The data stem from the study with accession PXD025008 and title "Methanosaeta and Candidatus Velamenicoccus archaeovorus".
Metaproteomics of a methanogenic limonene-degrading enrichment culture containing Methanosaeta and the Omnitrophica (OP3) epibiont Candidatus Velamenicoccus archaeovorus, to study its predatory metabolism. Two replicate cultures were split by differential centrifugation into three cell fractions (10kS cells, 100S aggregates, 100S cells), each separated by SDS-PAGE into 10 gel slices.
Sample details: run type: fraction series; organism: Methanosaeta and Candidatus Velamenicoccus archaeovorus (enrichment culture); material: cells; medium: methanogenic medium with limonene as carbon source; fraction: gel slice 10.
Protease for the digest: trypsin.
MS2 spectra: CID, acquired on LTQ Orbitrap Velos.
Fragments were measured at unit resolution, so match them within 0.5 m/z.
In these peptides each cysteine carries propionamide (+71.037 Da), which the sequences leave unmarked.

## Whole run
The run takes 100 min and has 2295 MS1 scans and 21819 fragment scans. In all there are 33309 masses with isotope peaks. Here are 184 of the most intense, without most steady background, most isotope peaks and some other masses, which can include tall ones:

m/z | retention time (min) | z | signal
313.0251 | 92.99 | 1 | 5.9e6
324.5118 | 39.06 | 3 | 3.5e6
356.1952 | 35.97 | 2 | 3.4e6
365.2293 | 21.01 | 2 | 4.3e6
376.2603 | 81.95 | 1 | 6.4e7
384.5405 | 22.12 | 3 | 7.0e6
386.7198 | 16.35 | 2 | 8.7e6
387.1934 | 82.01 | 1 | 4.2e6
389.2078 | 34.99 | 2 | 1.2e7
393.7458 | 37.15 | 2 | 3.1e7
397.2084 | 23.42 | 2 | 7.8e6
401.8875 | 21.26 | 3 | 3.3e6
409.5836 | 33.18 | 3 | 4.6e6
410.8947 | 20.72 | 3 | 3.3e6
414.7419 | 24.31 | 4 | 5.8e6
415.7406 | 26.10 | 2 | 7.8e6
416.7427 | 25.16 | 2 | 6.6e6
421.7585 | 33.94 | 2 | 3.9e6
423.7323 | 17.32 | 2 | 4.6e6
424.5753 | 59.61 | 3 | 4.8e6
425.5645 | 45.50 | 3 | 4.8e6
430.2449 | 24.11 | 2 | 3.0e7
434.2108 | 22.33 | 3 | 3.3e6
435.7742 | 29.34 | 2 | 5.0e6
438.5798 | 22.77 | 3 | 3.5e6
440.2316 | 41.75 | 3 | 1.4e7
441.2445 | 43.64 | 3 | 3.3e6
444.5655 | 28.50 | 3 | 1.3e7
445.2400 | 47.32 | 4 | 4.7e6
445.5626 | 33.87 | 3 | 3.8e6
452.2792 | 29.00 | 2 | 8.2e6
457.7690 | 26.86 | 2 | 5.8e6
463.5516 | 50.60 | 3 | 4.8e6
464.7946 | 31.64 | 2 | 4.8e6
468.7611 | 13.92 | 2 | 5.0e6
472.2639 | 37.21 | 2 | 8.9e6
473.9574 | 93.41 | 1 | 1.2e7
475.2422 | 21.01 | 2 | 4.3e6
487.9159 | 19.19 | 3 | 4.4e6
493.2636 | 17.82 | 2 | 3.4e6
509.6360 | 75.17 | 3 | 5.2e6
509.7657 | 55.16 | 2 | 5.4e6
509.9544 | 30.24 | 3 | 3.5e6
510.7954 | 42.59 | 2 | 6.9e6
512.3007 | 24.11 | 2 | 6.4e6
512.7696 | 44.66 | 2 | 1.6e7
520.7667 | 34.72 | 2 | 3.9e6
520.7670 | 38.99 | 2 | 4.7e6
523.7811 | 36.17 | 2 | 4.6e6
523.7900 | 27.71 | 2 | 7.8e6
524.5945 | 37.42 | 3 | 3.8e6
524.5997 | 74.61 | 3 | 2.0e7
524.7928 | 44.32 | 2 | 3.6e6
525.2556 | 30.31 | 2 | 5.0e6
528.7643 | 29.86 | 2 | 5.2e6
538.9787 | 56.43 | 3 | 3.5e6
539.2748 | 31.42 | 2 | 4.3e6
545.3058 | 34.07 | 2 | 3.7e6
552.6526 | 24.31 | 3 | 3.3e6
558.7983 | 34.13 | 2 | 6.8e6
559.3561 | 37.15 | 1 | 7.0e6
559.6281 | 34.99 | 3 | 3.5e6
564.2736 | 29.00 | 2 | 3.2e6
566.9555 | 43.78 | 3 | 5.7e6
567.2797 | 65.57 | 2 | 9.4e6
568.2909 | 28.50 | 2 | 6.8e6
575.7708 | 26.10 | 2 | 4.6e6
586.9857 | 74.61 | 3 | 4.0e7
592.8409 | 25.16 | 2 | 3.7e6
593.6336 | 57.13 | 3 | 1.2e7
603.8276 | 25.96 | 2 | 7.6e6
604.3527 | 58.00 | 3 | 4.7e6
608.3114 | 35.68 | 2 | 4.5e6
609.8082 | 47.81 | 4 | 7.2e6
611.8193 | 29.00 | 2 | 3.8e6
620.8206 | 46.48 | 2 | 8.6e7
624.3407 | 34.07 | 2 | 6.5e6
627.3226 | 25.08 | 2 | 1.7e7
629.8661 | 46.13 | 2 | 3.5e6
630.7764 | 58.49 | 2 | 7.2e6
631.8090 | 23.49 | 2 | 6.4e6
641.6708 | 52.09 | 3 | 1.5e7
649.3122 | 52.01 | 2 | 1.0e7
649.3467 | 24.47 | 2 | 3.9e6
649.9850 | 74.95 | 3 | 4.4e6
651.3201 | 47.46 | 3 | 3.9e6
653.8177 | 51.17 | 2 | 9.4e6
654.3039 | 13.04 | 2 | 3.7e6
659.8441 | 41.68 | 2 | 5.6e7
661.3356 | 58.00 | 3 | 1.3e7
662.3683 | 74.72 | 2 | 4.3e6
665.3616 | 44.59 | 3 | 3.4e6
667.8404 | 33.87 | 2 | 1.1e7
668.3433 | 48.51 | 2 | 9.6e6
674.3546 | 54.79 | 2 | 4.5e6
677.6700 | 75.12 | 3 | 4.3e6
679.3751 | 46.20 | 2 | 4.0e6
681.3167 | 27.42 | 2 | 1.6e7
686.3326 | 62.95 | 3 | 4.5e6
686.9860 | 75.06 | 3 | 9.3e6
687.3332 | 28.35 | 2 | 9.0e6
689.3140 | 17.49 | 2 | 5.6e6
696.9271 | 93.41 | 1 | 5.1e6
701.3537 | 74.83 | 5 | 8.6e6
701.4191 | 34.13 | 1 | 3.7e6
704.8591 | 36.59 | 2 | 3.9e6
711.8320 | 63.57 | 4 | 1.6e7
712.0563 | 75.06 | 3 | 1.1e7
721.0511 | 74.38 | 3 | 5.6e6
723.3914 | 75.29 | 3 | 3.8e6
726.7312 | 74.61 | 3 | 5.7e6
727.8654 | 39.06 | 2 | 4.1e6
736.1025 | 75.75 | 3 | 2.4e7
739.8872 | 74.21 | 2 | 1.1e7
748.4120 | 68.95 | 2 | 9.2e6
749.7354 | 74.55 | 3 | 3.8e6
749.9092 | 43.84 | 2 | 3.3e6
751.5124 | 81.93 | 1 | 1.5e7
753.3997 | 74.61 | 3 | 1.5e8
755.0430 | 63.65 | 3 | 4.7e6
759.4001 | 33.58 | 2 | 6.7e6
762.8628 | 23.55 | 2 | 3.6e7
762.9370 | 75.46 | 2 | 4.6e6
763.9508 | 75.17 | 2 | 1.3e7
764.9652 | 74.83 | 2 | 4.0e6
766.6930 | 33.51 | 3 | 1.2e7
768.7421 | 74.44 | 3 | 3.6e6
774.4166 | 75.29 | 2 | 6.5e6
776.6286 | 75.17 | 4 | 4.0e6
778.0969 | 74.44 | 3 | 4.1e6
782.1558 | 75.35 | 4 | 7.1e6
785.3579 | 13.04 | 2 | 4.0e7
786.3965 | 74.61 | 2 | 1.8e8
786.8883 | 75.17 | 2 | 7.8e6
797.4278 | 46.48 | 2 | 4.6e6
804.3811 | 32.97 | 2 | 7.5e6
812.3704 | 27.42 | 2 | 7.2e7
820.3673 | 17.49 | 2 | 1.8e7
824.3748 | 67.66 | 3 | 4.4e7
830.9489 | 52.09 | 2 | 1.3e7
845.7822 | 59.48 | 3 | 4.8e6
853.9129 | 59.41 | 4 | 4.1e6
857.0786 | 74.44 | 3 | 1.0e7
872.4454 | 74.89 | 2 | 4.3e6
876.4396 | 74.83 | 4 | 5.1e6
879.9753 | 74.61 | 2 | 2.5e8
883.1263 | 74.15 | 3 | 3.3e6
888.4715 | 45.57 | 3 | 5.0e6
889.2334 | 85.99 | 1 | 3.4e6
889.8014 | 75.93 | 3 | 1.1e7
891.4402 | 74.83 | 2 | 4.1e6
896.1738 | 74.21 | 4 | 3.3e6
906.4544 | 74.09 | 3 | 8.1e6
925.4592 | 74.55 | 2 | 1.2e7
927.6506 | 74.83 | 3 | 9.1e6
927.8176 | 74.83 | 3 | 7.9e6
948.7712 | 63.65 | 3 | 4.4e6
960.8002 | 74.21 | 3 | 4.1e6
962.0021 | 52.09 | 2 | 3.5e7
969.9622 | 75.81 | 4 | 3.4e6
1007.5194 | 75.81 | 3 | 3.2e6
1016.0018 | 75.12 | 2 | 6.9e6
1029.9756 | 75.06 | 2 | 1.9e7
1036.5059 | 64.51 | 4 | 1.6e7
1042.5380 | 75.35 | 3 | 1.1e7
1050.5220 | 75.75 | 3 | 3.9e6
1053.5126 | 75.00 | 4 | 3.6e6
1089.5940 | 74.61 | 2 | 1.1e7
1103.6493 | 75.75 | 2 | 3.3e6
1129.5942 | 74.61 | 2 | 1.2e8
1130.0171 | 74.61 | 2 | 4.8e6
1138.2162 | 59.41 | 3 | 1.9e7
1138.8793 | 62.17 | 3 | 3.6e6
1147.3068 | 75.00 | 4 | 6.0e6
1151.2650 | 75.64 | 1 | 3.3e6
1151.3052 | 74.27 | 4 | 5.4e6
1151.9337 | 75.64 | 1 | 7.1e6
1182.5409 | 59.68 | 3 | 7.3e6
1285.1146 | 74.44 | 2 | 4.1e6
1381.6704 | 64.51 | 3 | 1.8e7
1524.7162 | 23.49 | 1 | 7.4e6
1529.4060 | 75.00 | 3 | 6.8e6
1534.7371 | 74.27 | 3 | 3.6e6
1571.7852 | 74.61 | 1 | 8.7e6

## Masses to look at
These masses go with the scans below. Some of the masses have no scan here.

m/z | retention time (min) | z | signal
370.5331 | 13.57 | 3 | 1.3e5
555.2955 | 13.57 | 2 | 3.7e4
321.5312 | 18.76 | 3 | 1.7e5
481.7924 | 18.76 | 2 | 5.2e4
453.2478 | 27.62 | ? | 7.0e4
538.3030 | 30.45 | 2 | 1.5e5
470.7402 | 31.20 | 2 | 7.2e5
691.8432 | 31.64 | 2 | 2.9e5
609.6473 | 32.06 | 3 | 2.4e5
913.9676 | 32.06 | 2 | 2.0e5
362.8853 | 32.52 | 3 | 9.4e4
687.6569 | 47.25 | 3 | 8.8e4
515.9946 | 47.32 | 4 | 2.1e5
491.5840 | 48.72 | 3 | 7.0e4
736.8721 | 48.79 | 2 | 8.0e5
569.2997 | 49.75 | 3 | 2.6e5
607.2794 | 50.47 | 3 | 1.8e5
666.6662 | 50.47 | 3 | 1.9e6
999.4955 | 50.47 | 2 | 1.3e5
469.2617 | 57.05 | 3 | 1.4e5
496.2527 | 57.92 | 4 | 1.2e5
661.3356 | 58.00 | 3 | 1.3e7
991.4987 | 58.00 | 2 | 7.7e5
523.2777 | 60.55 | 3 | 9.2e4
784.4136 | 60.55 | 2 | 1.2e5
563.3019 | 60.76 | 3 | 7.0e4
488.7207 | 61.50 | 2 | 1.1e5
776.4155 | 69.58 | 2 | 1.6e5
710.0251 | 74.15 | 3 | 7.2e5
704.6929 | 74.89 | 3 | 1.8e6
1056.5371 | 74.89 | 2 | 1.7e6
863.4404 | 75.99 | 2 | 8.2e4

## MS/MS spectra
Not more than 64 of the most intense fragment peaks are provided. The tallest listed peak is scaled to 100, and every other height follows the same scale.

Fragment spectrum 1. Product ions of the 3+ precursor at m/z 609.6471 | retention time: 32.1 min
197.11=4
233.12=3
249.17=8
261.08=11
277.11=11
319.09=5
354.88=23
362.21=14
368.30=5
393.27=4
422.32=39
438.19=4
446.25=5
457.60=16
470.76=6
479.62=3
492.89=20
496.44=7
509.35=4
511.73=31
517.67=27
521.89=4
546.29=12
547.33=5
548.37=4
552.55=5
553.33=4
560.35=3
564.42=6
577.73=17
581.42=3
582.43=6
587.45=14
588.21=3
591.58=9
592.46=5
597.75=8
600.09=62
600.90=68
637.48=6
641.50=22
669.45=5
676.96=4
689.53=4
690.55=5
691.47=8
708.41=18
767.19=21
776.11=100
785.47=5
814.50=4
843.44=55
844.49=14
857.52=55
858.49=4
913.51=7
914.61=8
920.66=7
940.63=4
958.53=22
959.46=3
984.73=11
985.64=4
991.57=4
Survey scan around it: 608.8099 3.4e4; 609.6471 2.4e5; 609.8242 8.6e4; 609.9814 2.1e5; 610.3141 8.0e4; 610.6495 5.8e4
Marked peaks:
y4: 446.25
y8: 843.44
y8++: 422.32
y9 +A: 914.61
y10++ +Q: 521.89
y13++ +PAA: 641.50
y14++ +A: 676.96
y16++ +PT: 776.11
b2 +YL: 277.11
b5 +PTA: 546.29
b8 +PAA: 785.47
b9 +Q: 913.51
b10 +A: 984.73
b10++: 492.89
b14++: 691.47
a2: 249.17
b9++ or y9++: 457.60
y8 13C: 844.49
b10 13C: 985.64
Top candidate: YLPTAPAAQAPAQTPDSK
Assignment confidence: 0.99

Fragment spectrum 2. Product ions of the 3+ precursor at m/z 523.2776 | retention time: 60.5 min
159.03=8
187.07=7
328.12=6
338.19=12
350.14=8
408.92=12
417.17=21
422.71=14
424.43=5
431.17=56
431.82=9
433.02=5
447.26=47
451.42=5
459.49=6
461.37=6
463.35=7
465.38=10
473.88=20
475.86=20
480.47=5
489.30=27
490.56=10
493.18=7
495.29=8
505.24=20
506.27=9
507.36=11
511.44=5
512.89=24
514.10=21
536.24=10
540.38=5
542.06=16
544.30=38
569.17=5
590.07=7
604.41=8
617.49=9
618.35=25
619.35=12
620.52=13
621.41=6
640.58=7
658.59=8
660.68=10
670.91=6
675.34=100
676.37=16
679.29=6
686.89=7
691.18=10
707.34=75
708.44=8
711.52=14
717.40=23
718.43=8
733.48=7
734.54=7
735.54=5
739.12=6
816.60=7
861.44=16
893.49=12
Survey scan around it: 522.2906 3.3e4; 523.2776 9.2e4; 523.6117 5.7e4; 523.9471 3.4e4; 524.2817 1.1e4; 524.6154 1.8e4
Marked peaks:
y5: 489.30
y6 +E: 618.35
y7 +G: 675.34
y7++: 338.19
y8 +W: 861.44
y9++ +Y: 512.89
b5: 544.30
b6 +Y: 707.34
b7 +W: 893.49
b7++: 447.26
b8++ +G: 475.86
b9++ +E: 540.38
b11++ +GA: 604.41
b13++ +IT: 711.52
b4 or y8++: 431.17
imm W: 159.03
y6 13C: 619.35
y7 13C: 676.37
b6 13C: 708.44
Top candidate: VM[+15.9949]ALIYWGEGAITK
Assignment confidence: 0.99

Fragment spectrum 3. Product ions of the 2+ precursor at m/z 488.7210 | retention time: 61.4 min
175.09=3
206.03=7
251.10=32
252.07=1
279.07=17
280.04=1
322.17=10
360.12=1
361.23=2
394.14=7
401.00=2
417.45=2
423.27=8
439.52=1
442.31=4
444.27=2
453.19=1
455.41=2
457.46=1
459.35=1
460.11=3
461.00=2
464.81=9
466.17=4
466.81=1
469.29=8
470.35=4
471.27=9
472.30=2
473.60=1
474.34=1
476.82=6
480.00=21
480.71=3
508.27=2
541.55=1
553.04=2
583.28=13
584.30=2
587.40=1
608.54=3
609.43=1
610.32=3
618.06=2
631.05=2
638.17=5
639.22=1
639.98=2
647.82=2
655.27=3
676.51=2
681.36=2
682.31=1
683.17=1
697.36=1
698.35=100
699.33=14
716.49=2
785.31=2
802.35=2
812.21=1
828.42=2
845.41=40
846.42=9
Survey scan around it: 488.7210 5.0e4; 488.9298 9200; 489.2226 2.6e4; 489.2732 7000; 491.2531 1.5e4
Marked peaks:
y1 +R: 175.09
y2 +F: 322.17
y3 +F: 469.29
y4 +N: 583.28
y5 +D: 698.35
y6 +F: 845.41
y6++: 423.27
b2 +MF: 279.07
b3 +D: 394.14
b4 +N: 508.27
b5 +F: 655.27
b6 +F: 802.35
y6-NH3: 828.42
b5-NH3: 638.17
b6-NH3: 785.31
a2: 251.10
precursor-H2O++: 480.00
y4 13C: 584.30
b5-NH3 13C: 639.22
y5 13C: 699.33
y6 13C: 846.42
Top candidate: MFDNFFR
Assignment confidence: 0.99

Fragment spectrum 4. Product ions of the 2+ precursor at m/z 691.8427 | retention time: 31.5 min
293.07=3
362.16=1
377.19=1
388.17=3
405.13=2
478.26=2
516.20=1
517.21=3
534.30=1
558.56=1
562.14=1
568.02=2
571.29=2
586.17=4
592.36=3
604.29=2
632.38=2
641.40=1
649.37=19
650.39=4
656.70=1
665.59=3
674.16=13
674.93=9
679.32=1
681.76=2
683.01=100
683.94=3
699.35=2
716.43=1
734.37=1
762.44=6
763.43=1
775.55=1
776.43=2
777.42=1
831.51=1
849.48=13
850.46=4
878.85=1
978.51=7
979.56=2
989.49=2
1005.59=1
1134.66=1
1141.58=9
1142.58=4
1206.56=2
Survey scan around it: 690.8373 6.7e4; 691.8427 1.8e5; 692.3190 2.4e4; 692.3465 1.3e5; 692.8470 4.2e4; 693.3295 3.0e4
Marked peaks:
y4: 478.26
y5 +N: 592.36
y6 +G: 649.37
y7 +L: 762.44
y8 +S: 849.48
y10 +YE: 1141.58
y10++: 571.29
b6: 734.37
b3-NH3: 388.17
b4-NH3: 517.21
precursor-H2O++: 683.01
y6 13C: 650.39
y8 13C: 850.46
y10 13C: 1142.58
Top candidate: QLYESLGNTTEK
Assignment confidence: 0.99

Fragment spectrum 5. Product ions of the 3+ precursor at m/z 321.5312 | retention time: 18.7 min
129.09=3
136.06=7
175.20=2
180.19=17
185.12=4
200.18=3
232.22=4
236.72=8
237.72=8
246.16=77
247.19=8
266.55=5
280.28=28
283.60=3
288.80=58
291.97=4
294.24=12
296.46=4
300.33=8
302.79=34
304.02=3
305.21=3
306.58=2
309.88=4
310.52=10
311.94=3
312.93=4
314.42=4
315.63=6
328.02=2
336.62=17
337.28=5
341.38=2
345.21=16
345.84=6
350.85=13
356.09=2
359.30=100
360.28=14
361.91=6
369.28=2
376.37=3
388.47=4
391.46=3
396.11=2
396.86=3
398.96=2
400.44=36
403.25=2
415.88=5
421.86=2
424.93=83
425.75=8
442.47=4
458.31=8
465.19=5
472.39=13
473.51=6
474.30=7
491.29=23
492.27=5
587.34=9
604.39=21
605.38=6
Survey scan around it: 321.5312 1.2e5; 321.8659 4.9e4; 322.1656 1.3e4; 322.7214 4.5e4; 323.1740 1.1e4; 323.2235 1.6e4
Marked peaks:
y1 +R: 175.20
y2 +A: 246.16
y3 +L: 359.30
y3++: 180.19
y4 +L: 472.39
y4++: 236.72
y6++ +AQ: 336.62
y7++ +K: 400.44
b4: 491.29
b5 +L: 604.39
b5++: 302.79
b3-H2O: 345.21
b5-NH3: 587.34
y3 13C: 360.28
b4 13C: 492.27
b5 13C: 605.38
Top candidate: YKAQLLAR
Assignment confidence: 0.50
Competing matches: YKAQILAR [0.50]
Leucine and isoleucine cannot be told apart here.

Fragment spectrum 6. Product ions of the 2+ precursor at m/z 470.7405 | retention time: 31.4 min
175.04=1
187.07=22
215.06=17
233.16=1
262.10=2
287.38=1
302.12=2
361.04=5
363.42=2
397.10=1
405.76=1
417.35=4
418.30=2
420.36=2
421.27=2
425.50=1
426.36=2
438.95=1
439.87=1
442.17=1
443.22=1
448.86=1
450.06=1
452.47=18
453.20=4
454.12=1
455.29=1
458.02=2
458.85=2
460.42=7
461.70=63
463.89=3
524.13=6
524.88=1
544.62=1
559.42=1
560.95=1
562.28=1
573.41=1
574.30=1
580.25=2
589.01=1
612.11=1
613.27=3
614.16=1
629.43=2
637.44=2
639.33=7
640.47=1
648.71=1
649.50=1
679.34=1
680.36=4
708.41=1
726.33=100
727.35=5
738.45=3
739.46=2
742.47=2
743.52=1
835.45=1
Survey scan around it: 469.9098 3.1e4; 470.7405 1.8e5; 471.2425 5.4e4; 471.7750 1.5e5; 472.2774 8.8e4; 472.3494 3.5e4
Marked peaks:
y2 +SR: 262.10
y3 +V: 361.04
y4 +Y: 524.13
y5 +D: 639.33
y6 +S: 726.33
b2 +TL: 215.06
b4 +SD: 417.35
a2: 187.07
precursor-H2O++: 461.70
y5 13C: 640.47
y6 13C: 727.35
Top candidate: TLSDYVSR
Assignment confidence: 0.99

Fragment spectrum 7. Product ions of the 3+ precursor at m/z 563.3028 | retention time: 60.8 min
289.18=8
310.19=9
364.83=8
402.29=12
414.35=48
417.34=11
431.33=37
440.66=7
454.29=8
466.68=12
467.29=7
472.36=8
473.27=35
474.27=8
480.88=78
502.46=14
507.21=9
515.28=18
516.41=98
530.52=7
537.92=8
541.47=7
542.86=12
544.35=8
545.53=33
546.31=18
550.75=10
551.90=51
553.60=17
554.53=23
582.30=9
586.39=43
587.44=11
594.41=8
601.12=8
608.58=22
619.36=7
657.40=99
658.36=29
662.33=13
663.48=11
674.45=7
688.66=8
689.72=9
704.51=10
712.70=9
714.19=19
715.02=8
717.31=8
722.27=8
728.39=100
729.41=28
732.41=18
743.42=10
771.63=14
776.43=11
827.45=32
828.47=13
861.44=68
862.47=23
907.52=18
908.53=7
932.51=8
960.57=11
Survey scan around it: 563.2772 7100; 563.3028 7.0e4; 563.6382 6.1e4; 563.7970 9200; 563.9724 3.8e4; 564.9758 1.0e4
Marked peaks:
y2 +YK: 310.19
y3 +Y: 473.27
y4 +L: 586.39
y5 +A: 657.40
y6 +A: 728.39
y6++: 364.83
y7 +V: 827.45
y7++: 414.35
b5: 619.36
b6 +L: 732.41
b7 +E: 861.44
b7++: 431.33
b8 +V: 960.57
b8++: 480.88
b9++ +A: 516.41
b10++ +A: 551.90
b11++ +L: 608.58
b13++ +YY: 771.63
a8: 932.51
y3 13C: 474.27
y4 13C: 587.44
y5 13C: 658.36
y6 13C: 729.41
y7 13C: 828.47
b7 13C: 862.47
Top candidate: FLKDDLEVAALYYK
Assignment confidence: 0.99

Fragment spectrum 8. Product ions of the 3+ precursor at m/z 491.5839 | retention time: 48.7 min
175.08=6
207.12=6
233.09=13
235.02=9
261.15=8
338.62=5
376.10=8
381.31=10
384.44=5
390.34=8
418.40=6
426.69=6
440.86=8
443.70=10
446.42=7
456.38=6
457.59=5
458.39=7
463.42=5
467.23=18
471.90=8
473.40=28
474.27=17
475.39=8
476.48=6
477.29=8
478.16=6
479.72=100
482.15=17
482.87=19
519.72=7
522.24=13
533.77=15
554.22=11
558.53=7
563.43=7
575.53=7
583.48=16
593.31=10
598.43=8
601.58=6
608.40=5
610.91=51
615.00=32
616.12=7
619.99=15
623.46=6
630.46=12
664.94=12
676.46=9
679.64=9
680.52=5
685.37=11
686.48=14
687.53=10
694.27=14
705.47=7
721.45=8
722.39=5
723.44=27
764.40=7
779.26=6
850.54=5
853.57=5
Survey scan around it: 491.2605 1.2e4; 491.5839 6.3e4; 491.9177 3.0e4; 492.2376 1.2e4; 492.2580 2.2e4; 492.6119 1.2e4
Marked peaks:
y1 +R: 175.08
y4 +SFL: 522.24
y5 +A: 593.31
y6 +T: 694.27
y11++: 619.99
b2 +YA: 235.02
b7: 779.26
b10++ +TAS: 519.72
y11-H2O++: 610.91
b7-H2O++: 381.31
b9-H2O++: 467.23
a2: 207.12
Top candidate: YALTNSETASFLR
Assignment confidence: 0.99

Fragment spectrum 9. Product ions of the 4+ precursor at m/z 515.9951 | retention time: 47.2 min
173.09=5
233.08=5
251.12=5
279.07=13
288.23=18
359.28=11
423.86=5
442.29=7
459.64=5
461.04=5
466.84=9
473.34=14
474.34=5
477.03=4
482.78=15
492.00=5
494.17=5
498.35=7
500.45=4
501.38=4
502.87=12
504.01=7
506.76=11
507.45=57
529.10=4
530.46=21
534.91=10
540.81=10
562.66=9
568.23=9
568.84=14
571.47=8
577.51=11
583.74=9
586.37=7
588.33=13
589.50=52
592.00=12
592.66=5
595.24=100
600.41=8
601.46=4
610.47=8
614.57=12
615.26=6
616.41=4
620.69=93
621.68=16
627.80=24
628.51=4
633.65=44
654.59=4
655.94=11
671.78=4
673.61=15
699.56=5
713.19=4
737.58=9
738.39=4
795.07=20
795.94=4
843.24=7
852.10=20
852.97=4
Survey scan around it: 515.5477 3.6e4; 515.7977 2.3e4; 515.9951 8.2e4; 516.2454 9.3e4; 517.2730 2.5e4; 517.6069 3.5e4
Marked peaks:
y2 +LR: 288.23
y3 +A: 359.28
y4 +N: 473.34
y5 +D: 588.33
y14+++: 540.81
y15+++ +Y: 595.24
y16+++ +D: 633.65
b2 +YD: 279.07
b10++: 628.51
b11++ +S: 671.78
b12++ +M: 737.58
b13++ +D: 795.07
b13+++: 530.46
b14++ +N: 852.10
a2: 251.12
y4 13C: 474.34
Top candidate: YDYGKEEIKESMDNALR
Assignment confidence: 0.99

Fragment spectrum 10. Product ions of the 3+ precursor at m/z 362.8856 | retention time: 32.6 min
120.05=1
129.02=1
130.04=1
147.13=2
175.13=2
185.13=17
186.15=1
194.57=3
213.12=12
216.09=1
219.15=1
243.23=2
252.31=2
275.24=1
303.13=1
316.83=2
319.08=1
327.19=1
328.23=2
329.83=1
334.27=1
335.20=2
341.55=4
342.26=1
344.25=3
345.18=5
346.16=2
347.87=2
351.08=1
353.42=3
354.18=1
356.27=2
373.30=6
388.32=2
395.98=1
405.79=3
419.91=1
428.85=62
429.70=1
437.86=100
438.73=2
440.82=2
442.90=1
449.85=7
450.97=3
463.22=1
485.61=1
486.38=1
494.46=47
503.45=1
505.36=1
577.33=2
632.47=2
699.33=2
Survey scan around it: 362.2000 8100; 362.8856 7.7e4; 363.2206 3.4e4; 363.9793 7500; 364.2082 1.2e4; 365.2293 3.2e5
Marked peaks:
y3++ +IKK: 194.57
y6++ +IED: 373.30
y7++ +E: 437.86
y8++ +L: 494.46
b2 +VL: 213.12
b6: 699.33
y7-H2O++: 428.85
a2: 185.13
Top candidate: VLEIEDIKK
Assignment confidence: 0.99

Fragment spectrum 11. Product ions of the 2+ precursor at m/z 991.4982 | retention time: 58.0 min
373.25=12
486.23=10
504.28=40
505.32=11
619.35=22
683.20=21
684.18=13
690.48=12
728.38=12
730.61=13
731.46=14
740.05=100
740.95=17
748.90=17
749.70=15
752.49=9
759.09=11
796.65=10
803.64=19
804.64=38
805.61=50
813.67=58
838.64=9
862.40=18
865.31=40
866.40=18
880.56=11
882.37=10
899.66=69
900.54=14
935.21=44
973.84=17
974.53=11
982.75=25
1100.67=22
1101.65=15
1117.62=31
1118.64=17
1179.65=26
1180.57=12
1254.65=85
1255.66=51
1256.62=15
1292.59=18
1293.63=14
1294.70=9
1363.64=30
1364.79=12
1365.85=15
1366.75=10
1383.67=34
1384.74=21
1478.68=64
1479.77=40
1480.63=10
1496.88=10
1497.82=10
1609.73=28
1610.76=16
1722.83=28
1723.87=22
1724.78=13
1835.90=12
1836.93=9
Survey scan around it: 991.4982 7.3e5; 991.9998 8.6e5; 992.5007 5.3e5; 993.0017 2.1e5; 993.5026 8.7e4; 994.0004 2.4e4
Marked peaks:
y3 +IIK: 373.25
y4 +M: 504.28
y5 +D: 619.35
y6 +A: 690.48
y10: 1117.62
y11 +H: 1254.65
y12 +E: 1383.67
y13 +L: 1496.88
y13++: 748.90
y14++ +E: 813.67
y16++ +GD: 899.66
y17++ +A: 935.21
b5: 486.23
b7 +LE: 728.38
b8 +H: 865.31
b11 +QGE: 1179.65
b12 +L: 1292.59
b13 +A: 1363.64
b14 +D: 1478.68
b15 +M: 1609.73
b15++: 805.61
b16 +I: 1722.83
b17 +I: 1835.90
y10-NH3: 1100.67
b14++ or y13-H2O++: 740.05
precursor-H2O++: 982.75
y4 13C: 505.32
b8 13C: 866.40
y10-NH3 13C: 1101.65
y10 13C: 1118.64
b11 13C: 1180.57
y11 13C: 1255.66
b12 13C: 1293.63
b13 13C: 1364.79
y12 13C: 1384.74
b14 13C: 1479.77
y13 13C: 1497.82
b15 13C: 1610.76
b17 13C: 1836.93
Top candidate: IAGDELEHQGELADMIIK
Assignment confidence: 0.99

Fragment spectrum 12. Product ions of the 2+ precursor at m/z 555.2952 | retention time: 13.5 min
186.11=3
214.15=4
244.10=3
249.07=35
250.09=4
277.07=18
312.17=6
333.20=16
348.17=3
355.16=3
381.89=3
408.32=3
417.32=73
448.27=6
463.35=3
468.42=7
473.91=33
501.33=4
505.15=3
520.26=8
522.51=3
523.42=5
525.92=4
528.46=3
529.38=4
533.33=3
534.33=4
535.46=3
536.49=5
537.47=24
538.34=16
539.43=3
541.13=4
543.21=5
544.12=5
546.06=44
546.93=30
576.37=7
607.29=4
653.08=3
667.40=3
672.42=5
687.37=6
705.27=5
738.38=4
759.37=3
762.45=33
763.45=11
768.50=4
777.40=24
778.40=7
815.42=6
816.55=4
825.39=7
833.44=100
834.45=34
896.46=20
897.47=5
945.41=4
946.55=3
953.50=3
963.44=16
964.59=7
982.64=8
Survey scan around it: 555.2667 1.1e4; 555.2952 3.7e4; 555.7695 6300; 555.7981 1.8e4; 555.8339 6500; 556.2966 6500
Marked peaks:
y3 +SVK: 333.20
y4 +D: 448.27
y5 +K: 576.37
y7 +GE: 762.45
y8 +A: 833.44
y8++: 417.32
y9++ +L: 473.91
b2 +YL: 277.07
b3 +A: 348.17
b5 +GE: 534.33
b7 +KD: 777.40
b9 +SV: 963.44
y6-H2O: 687.37
y8-H2O: 815.42
b7-H2O: 759.37
b9-H2O: 945.41
a2: 249.07
precursor-H2O++: 546.06
y7 13C: 763.45
b7 13C: 778.40
y8-H2O 13C: 816.55
y8 13C: 834.45
b9 13C: 964.59
Top candidate: YLAGEKDSVK
Assignment confidence: 0.99

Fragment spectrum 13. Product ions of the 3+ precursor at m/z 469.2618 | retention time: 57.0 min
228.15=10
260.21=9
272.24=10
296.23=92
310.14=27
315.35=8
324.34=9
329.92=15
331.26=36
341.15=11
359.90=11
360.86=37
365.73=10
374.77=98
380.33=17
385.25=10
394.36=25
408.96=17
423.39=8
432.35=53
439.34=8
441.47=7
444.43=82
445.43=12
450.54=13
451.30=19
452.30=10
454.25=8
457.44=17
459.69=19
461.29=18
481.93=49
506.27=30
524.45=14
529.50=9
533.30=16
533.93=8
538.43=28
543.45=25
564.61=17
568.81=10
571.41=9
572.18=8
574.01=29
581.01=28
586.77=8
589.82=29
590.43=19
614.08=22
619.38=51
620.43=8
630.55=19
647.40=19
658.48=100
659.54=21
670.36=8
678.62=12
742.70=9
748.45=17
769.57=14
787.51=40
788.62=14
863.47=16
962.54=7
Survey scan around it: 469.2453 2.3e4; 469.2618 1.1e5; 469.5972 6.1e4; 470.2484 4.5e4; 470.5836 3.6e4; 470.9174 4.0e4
Marked peaks:
y2 +LK: 260.21
y3 +A: 331.26
y4 +I: 444.43
y5 +V: 543.45
y5++: 272.24
y6 +D: 658.48
y6++: 329.92
y7 +E: 787.51
y7++: 394.36
y10++ +DYL: 589.82
b2 +AR: 228.15
b4 +DY: 506.27
b5 +L: 619.38
b6 +E: 748.45
b6++: 374.77
b7 +D: 863.47
b7++: 432.35
b8 +V: 962.54
b8++: 481.93
b9++ +I: 538.43
b10++ +A: 574.01
b11++ +L: 630.55
b6-H2O++: 365.73
b7-H2O++: 423.39
b9-H2O++: 529.50
y4 13C: 445.43
b5 13C: 620.43
y6 13C: 659.54
y7 13C: 788.62
Top candidate: ARDYLEDVIALK
Assignment confidence: 0.99

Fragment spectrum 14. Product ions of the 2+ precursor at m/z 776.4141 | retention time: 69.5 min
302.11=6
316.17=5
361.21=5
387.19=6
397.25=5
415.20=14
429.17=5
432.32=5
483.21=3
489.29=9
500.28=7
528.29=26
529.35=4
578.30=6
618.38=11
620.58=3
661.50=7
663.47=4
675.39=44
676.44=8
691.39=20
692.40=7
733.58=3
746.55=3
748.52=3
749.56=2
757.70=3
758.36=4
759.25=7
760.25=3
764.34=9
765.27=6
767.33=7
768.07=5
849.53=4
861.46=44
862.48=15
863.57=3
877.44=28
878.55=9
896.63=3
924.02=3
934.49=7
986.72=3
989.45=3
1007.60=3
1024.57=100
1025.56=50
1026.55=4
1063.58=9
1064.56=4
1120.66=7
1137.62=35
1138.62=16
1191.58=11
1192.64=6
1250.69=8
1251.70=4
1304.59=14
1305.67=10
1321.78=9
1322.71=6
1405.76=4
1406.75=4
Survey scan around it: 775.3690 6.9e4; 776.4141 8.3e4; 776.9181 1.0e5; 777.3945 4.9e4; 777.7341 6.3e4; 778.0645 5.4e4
Compared with scan 2, the neutral mass is about 16.00 Da lighter. Shared peaks include that scan's y5, y6, y7 and y8. Shifted by that mass: that scan's b5 to 528.29, b6 to 691.39, b7 to 877.44.
Marked peaks:
y3 +ITK: 361.21
y4 +A: 432.32
y5 +G: 489.29
y6 +E: 618.38
y7 +G: 675.39
y8 +W: 861.46
y9 +Y: 1024.57
y10 +I: 1137.62
y11 +L: 1250.69
y12 +A: 1321.78
y12++: 661.50
b3 +VMA: 302.11
b4 +L: 415.20
b5 +I: 528.29
b6 +Y: 691.39
b7 +W: 877.44
b8 +G: 934.49
b9 +E: 1063.58
b11 +GA: 1191.58
b12 +I: 1304.59
b13 +T: 1405.76
b4-H2O: 397.25
a4: 387.19
a5: 500.28
a6: 663.47
a7: 849.53
b5 13C: 529.35
y7 13C: 676.44
b6 13C: 692.40
y8 13C: 862.48
b7 13C: 878.55
y9 13C: 1025.56
b9 13C: 1064.56
y10 13C: 1138.62
b11 13C: 1192.64
y11 13C: 1251.70
b12 13C: 1305.67
y12 13C: 1322.71
b13 13C: 1406.75
Top candidate: VMALIYWGEGAITK
Assignment confidence: 0.99

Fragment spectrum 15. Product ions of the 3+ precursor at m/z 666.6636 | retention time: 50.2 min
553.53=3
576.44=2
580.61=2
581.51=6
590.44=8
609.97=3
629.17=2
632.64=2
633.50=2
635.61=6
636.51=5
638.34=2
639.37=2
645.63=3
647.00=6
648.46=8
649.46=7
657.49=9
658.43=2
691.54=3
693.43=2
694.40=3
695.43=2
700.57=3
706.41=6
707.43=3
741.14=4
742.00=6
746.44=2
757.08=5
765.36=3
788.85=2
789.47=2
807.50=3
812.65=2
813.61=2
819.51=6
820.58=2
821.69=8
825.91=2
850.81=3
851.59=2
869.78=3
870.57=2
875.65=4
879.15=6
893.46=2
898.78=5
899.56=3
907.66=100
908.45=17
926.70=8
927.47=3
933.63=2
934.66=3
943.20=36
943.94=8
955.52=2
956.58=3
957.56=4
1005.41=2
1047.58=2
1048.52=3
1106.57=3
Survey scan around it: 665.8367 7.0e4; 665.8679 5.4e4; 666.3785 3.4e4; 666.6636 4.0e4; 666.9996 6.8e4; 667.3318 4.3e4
Against scan 11, this peptide measures about 15.99 Da heavier. Moved by the same mass, divided by the ion's charge: scan 11's y6 to 706.41, y16++ to 907.66, y17++ to 943.20.
Marked peaks:
y6: 706.41
y7 +L: 819.51
y16++: 907.66
y17++ +A: 943.20
b11++: 590.44
y6 13C: 707.43
y7 13C: 820.58
Top candidate: IAGDELEHQGELADM[+15.9949]IIK
Assignment confidence: 0.99

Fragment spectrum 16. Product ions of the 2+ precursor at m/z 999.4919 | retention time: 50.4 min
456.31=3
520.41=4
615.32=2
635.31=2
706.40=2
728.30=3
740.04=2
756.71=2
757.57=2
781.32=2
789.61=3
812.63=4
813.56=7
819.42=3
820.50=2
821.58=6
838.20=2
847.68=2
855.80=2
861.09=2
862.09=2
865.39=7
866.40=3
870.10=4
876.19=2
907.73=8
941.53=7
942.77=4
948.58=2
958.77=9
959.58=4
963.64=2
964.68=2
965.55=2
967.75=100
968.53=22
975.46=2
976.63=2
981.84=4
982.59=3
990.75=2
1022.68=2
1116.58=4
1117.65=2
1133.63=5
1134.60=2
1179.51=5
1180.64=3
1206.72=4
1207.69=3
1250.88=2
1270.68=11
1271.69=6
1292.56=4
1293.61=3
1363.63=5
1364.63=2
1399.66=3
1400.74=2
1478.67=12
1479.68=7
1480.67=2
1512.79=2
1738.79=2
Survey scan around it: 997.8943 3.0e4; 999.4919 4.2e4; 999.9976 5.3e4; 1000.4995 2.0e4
Same neutral mass as scan 15, at another charge and at about the same time. Recurring here: that scan's y6, y7 and y16++.
Marked peaks:
y4: 520.41
y5 +D: 635.31
y6 +A: 706.40
y7 +L: 819.42
y8 +E: 948.58
y10 +QG: 1133.63
y11 +H: 1270.68
y12 +E: 1399.66
y14++ +EL: 821.58
y16++ +GD: 907.73
b7: 728.30
b8 +H: 865.39
b11 +QGE: 1179.51
b12 +L: 1292.56
b13 +A: 1363.63
b14 +D: 1478.67
y10-NH3: 1116.58
b9-H2O: 975.46
y7 13C: 820.50
b8 13C: 866.40
y10-NH3 13C: 1117.65
y10 13C: 1134.60
b11 13C: 1180.64
y11 13C: 1271.69
b12 13C: 1293.61
b13 13C: 1364.63
y12 13C: 1400.74
b14 13C: 1479.68
Top candidate: IAGDELEHQGELADM[+15.9949]IIK
Assignment confidence: 0.99

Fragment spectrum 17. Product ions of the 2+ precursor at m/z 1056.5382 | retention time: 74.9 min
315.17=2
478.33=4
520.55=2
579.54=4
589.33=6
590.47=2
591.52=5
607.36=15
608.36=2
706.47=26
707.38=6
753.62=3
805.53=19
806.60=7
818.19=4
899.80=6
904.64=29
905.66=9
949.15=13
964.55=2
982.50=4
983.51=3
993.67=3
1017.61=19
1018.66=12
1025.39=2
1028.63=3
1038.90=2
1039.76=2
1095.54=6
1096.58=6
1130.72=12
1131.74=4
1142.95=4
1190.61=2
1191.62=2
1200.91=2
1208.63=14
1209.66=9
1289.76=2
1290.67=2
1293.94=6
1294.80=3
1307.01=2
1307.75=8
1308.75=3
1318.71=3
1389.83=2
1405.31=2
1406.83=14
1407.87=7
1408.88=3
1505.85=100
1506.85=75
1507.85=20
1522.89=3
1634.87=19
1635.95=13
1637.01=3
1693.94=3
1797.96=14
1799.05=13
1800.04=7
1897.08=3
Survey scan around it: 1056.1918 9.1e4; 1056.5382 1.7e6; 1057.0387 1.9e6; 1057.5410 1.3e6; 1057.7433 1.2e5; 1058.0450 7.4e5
Marked peaks:
y5: 591.52
y6 +D: 706.47
y7 +V: 805.53
y8 +V: 904.64
y9 +I: 1017.61
y10 +L: 1130.72
y11 +Y: 1293.94
y13 +PD: 1505.85
y13++: 753.62
y14 +E: 1634.87
y14++: 818.19
y15 +Y: 1797.96
y16 +V: 1897.08
y16++: 949.15
b3 +SQV: 315.17
b4 +Y: 478.33
b5 +E: 607.36
b8 +PDY: 982.50
b9 +L: 1095.54
b10 +I: 1208.63
b11 +V: 1307.75
b12 +V: 1406.83
b15 +DAT: 1693.94
b5-H2O: 589.33
b8-H2O: 964.55
b10-H2O: 1190.61
b10-NH3: 1191.62
b11-H2O: 1289.76
b12-NH3: 1389.83
b5-H2O 13C: 590.47
b5 13C: 608.36
y6 13C: 707.38
y7 13C: 806.60
y8 13C: 905.66
b8 13C: 983.51
y9 13C: 1018.66
y10 13C: 1131.74
b10 13C: 1209.66
y11 13C: 1294.80
b11 13C: 1308.75
b12 13C: 1407.87
y13 13C: 1506.85
y14 13C: 1635.95
y15 13C: 1799.05
Top candidate: SQVYEPDYLIVVDATLMR
Assignment confidence: 0.99

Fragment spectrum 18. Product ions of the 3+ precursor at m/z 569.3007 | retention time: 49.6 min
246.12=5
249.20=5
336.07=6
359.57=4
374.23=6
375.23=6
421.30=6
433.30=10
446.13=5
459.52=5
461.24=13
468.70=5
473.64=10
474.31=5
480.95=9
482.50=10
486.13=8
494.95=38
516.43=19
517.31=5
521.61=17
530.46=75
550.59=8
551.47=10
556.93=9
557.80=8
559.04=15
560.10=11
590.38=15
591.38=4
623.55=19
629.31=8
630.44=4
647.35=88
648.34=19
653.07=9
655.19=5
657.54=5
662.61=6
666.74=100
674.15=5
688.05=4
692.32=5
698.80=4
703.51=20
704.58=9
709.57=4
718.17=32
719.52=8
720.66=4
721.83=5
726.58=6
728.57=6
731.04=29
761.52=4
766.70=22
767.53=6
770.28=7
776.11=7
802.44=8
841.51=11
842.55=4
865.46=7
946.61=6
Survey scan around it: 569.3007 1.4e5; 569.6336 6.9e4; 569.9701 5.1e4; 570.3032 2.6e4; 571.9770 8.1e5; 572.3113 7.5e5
Marked peaks:
y2 +AR: 246.12
y3 +Q: 374.23
y4 +S: 461.24
y5 +E: 590.38
y6 +G: 647.35
y8 +FA: 865.46
y8++: 433.30
b8: 841.51
b8++: 421.30
b9++ +F: 494.95
b10++ +A: 530.46
b11++ +G: 559.04
b12++ +E: 623.55
b13++ +S: 666.74
b14++ +Q: 731.04
b15++ +A: 766.70
y6-H2O: 629.31
y5 13C: 591.38
y6-H2O 13C: 630.44
y6 13C: 648.34
b8 13C: 842.55
Top candidate: TEKNLLAAFAGESQAR
Assignment confidence: 0.99

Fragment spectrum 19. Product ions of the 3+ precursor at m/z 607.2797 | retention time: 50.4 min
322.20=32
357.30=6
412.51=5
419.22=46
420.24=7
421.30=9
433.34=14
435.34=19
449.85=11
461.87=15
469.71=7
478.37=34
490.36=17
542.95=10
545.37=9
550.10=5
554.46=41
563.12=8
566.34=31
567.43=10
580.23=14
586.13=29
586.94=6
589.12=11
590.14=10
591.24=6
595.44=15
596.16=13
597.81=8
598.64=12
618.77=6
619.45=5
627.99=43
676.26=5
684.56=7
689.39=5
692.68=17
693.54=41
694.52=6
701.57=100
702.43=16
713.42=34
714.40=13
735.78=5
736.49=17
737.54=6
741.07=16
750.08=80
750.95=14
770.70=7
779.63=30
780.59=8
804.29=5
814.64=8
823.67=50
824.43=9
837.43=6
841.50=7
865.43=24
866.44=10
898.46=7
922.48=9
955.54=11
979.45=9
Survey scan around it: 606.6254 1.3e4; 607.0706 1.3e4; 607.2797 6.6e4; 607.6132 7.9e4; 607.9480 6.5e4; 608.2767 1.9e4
Marked peaks:
y2 +FR: 322.20
y3 +L: 435.34
y4 +M: 566.34
y5 +M[+15.9949]: 713.42
y5++: 357.30
y6 +Q: 841.50
y6++: 421.30
y7 +G: 898.46
y7++: 449.85
y8 +G: 955.54
y8++: 478.37
y9++ +E: 542.95
y12++ +PGY: 701.57
y13++ +R: 779.63
b3 +DFR: 419.22
b6 +PGY: 736.49
b7 +E: 865.43
b7++: 433.34
b8 +G: 922.48
b8++: 461.87
b9 +G: 979.45
b9++: 490.36
b10++ +Q: 554.46
b11++ +M[+15.9949]: 627.99
b12++ +M: 693.54
b13++ +L: 750.08
b14++ +F: 823.67
b11-H2O++: 618.77
b13-H2O++: 741.07
b14-H2O++: 814.64
a5 or b10-H2O++: 545.37
b3 13C: 420.24
y4 13C: 567.43
y5 13C: 714.40
b6 13C: 737.54
b7 13C: 866.44
Top candidate: DFRPGYEGGQM[+15.9949]MLFR
Assignment confidence: 0.95

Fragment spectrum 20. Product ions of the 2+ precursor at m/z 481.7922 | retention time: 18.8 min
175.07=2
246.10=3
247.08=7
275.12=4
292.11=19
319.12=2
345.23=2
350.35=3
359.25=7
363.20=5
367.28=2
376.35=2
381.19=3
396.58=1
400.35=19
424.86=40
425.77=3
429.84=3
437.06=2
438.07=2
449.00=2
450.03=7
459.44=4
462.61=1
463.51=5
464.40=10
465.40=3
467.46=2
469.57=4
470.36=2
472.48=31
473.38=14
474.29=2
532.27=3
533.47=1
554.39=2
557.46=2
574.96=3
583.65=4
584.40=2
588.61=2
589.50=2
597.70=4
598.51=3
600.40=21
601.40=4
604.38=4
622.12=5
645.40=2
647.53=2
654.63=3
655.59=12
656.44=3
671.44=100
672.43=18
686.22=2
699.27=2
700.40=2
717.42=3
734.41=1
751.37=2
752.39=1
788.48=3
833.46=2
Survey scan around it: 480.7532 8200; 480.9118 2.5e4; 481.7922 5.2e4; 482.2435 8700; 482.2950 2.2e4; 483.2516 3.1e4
Marked peaks:
y3 +LAR: 359.25
y4 +L: 472.48
y5 +Q: 600.40
y6 +A: 671.44
y7++ +K: 400.35
b2 +YK: 292.11
b3 +A: 363.20
b5 +QL: 604.38
b6 +L: 717.42
b7 +A: 788.48
b2-NH3: 275.12
b3-H2O: 345.23
b6-NH3: 700.40
y5 13C: 601.40
y6 13C: 672.43
Top candidate: YKAQLLAR
Assignment confidence: 0.50
Competing matches: YKAQILAR [0.50]
Leucine and isoleucine cannot be told apart here.

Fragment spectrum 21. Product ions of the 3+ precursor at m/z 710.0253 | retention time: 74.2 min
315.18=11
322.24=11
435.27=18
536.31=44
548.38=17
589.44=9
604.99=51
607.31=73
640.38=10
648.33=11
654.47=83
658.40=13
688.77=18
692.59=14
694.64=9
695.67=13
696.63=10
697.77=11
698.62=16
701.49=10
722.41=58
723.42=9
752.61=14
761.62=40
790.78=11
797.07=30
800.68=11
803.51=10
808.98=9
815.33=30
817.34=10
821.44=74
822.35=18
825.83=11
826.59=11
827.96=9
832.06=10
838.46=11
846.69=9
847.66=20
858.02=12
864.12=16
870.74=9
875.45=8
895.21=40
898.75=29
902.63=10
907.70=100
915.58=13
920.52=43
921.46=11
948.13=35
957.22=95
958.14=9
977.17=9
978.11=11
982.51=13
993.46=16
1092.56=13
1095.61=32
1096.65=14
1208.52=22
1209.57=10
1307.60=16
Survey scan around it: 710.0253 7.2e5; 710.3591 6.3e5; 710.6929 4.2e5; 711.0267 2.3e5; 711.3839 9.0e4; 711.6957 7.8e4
Relative to scan 17, the neutral mass is about 15.99 Da heavier. The peaks in common include scan 17's b3, b8, b9, b10 and b11. Shifted by that mass, divided by the ion's charge: scan 17's y6 to 722.41, y7 to 821.44, y8 to 920.52, y14++ to 825.83, y16++ to 957.22.
Marked peaks:
y2 +M[+15.9949]R: 322.24
y3 +L: 435.27
y4 +T: 536.31
y6 +DA: 722.41
y7 +V: 821.44
y8 +V: 920.52
y14++: 825.83
y15++ +Y: 907.70
y16++ +V: 957.22
b3 +SQV: 315.18
b8: 982.51
b9 +L: 1095.61
b9++: 548.38
b10 +I: 1208.52
b10++: 604.99
b11 +V: 1307.60
b11++: 654.47
b14++ +VDA: 797.07
b15++ +T: 847.66
y16-H2O++: 948.13
b15-H2O++: 838.46
b16-H2O++: 895.21
y5 or b5: 607.31
b13-H2O++ or y13-H2O++: 752.61
y13++ or b13++: 761.62
y6 13C: 723.42
y7 13C: 822.35
y8 13C: 921.46
b9 13C: 1096.65
b10 13C: 1209.57
Top candidate: SQVYEPDYLIVVDATLM[+15.9949]R
Assignment confidence: 0.99

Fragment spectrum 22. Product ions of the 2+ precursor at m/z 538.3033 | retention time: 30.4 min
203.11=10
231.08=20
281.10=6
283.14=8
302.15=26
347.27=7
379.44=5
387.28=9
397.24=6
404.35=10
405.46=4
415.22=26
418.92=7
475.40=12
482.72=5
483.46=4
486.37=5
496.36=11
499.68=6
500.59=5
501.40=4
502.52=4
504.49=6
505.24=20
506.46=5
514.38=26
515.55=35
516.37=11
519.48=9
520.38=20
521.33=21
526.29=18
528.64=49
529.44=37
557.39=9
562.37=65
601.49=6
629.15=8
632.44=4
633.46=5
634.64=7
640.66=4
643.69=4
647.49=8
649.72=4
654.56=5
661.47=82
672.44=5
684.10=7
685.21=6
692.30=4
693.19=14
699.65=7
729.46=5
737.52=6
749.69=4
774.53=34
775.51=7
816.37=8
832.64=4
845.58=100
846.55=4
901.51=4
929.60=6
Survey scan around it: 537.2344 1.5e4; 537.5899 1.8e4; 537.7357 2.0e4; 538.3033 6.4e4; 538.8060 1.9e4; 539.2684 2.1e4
Marked peaks:
y3 +SLK: 347.27
y4 +G: 404.35
y5 +A: 475.40
y6 +S: 562.37
y7 +V: 661.47
y8 +L: 774.53
y9 +A: 845.58
b2 +TE: 231.08
b3 +A: 302.15
b4 +L: 415.22
b5 +V: 514.38
b6 +S: 601.49
b7 +A: 672.44
b8 +G: 729.46
b9 +S: 816.37
b10 +L: 929.60
b4-H2O: 397.24
b5-H2O: 496.36
a2: 203.11
a5: 486.37
a10: 901.51
a4 or y4-NH3: 387.28
y8 13C: 775.51
y9 13C: 846.55
Top candidate: TEALVSAGSLK
Assignment confidence: 0.99

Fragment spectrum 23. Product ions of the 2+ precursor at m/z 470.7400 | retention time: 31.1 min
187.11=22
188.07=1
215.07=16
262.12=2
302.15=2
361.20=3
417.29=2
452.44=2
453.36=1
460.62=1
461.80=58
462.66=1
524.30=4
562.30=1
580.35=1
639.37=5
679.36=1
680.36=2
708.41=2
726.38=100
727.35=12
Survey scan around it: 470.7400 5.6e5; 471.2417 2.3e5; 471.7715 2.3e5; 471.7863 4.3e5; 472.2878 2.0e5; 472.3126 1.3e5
Same precursor as scan 6 and at about the same time. The peaks in common include scan 6's b2, y2, y3, y4, y5 and y6.
Marked peaks:
y2 +SR: 262.12
y3 +V: 361.20
y4 +Y: 524.30
y5 +D: 639.37
y6 +S: 726.38
b2 +TL: 215.07
b3 +S: 302.15
b6 +DYV: 679.36
b5-H2O: 562.30
a2: 187.11
precursor-H2O++: 461.80
y6 13C: 727.35
Top candidate: TLSDYVSR
Assignment confidence: 0.99

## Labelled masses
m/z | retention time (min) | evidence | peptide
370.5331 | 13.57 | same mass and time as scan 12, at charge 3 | YLAGEKDSVK
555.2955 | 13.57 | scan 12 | YLAGEKDSVK
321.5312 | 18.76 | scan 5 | YKAQLLAR (I or L uncertain)
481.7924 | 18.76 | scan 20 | YKAQLLAR (I or L uncertain)
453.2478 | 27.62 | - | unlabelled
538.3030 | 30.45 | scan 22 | TEALVSAGSLK
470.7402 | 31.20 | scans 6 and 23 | TLSDYVSR
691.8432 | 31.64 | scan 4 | QLYESLGNTTEK
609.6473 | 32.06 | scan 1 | YLPTAPAAQAPAQTPDSK
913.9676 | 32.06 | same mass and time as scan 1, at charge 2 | YLPTAPAAQAPAQTPDSK
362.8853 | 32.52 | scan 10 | VLEIEDIKK
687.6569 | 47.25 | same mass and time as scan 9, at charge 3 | YDYGKEEIKESMDNALR
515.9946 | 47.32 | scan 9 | YDYGKEEIKESMDNALR
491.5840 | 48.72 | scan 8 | YALTNSETASFLR
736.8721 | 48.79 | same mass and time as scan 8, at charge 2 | YALTNSETASFLR
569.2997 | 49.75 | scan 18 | TEKNLLAAFAGESQAR
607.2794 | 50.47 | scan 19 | DFRPGYEGGQM[+15.9949]MLFR
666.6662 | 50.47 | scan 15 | IAGDELEHQGELADM[+15.9949]IIK
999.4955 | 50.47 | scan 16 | IAGDELEHQGELADM[+15.9949]IIK
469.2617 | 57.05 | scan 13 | ARDYLEDVIALK
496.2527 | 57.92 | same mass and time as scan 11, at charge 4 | IAGDELEHQGELADMIIK
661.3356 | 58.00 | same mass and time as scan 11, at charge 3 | IAGDELEHQGELADMIIK
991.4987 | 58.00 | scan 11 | IAGDELEHQGELADMIIK
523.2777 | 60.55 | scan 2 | VM[+15.9949]ALIYWGEGAITK
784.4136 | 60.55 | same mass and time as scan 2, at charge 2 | VM[+15.9949]ALIYWGEGAITK
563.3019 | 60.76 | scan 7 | FLKDDLEVAALYYK
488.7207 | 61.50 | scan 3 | MFDNFFR
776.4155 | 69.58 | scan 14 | VMALIYWGEGAITK
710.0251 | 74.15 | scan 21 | SQVYEPDYLIVVDATLM[+15.9949]R
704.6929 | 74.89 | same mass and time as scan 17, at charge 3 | SQVYEPDYLIVVDATLMR
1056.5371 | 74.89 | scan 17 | SQVYEPDYLIVVDATLMR
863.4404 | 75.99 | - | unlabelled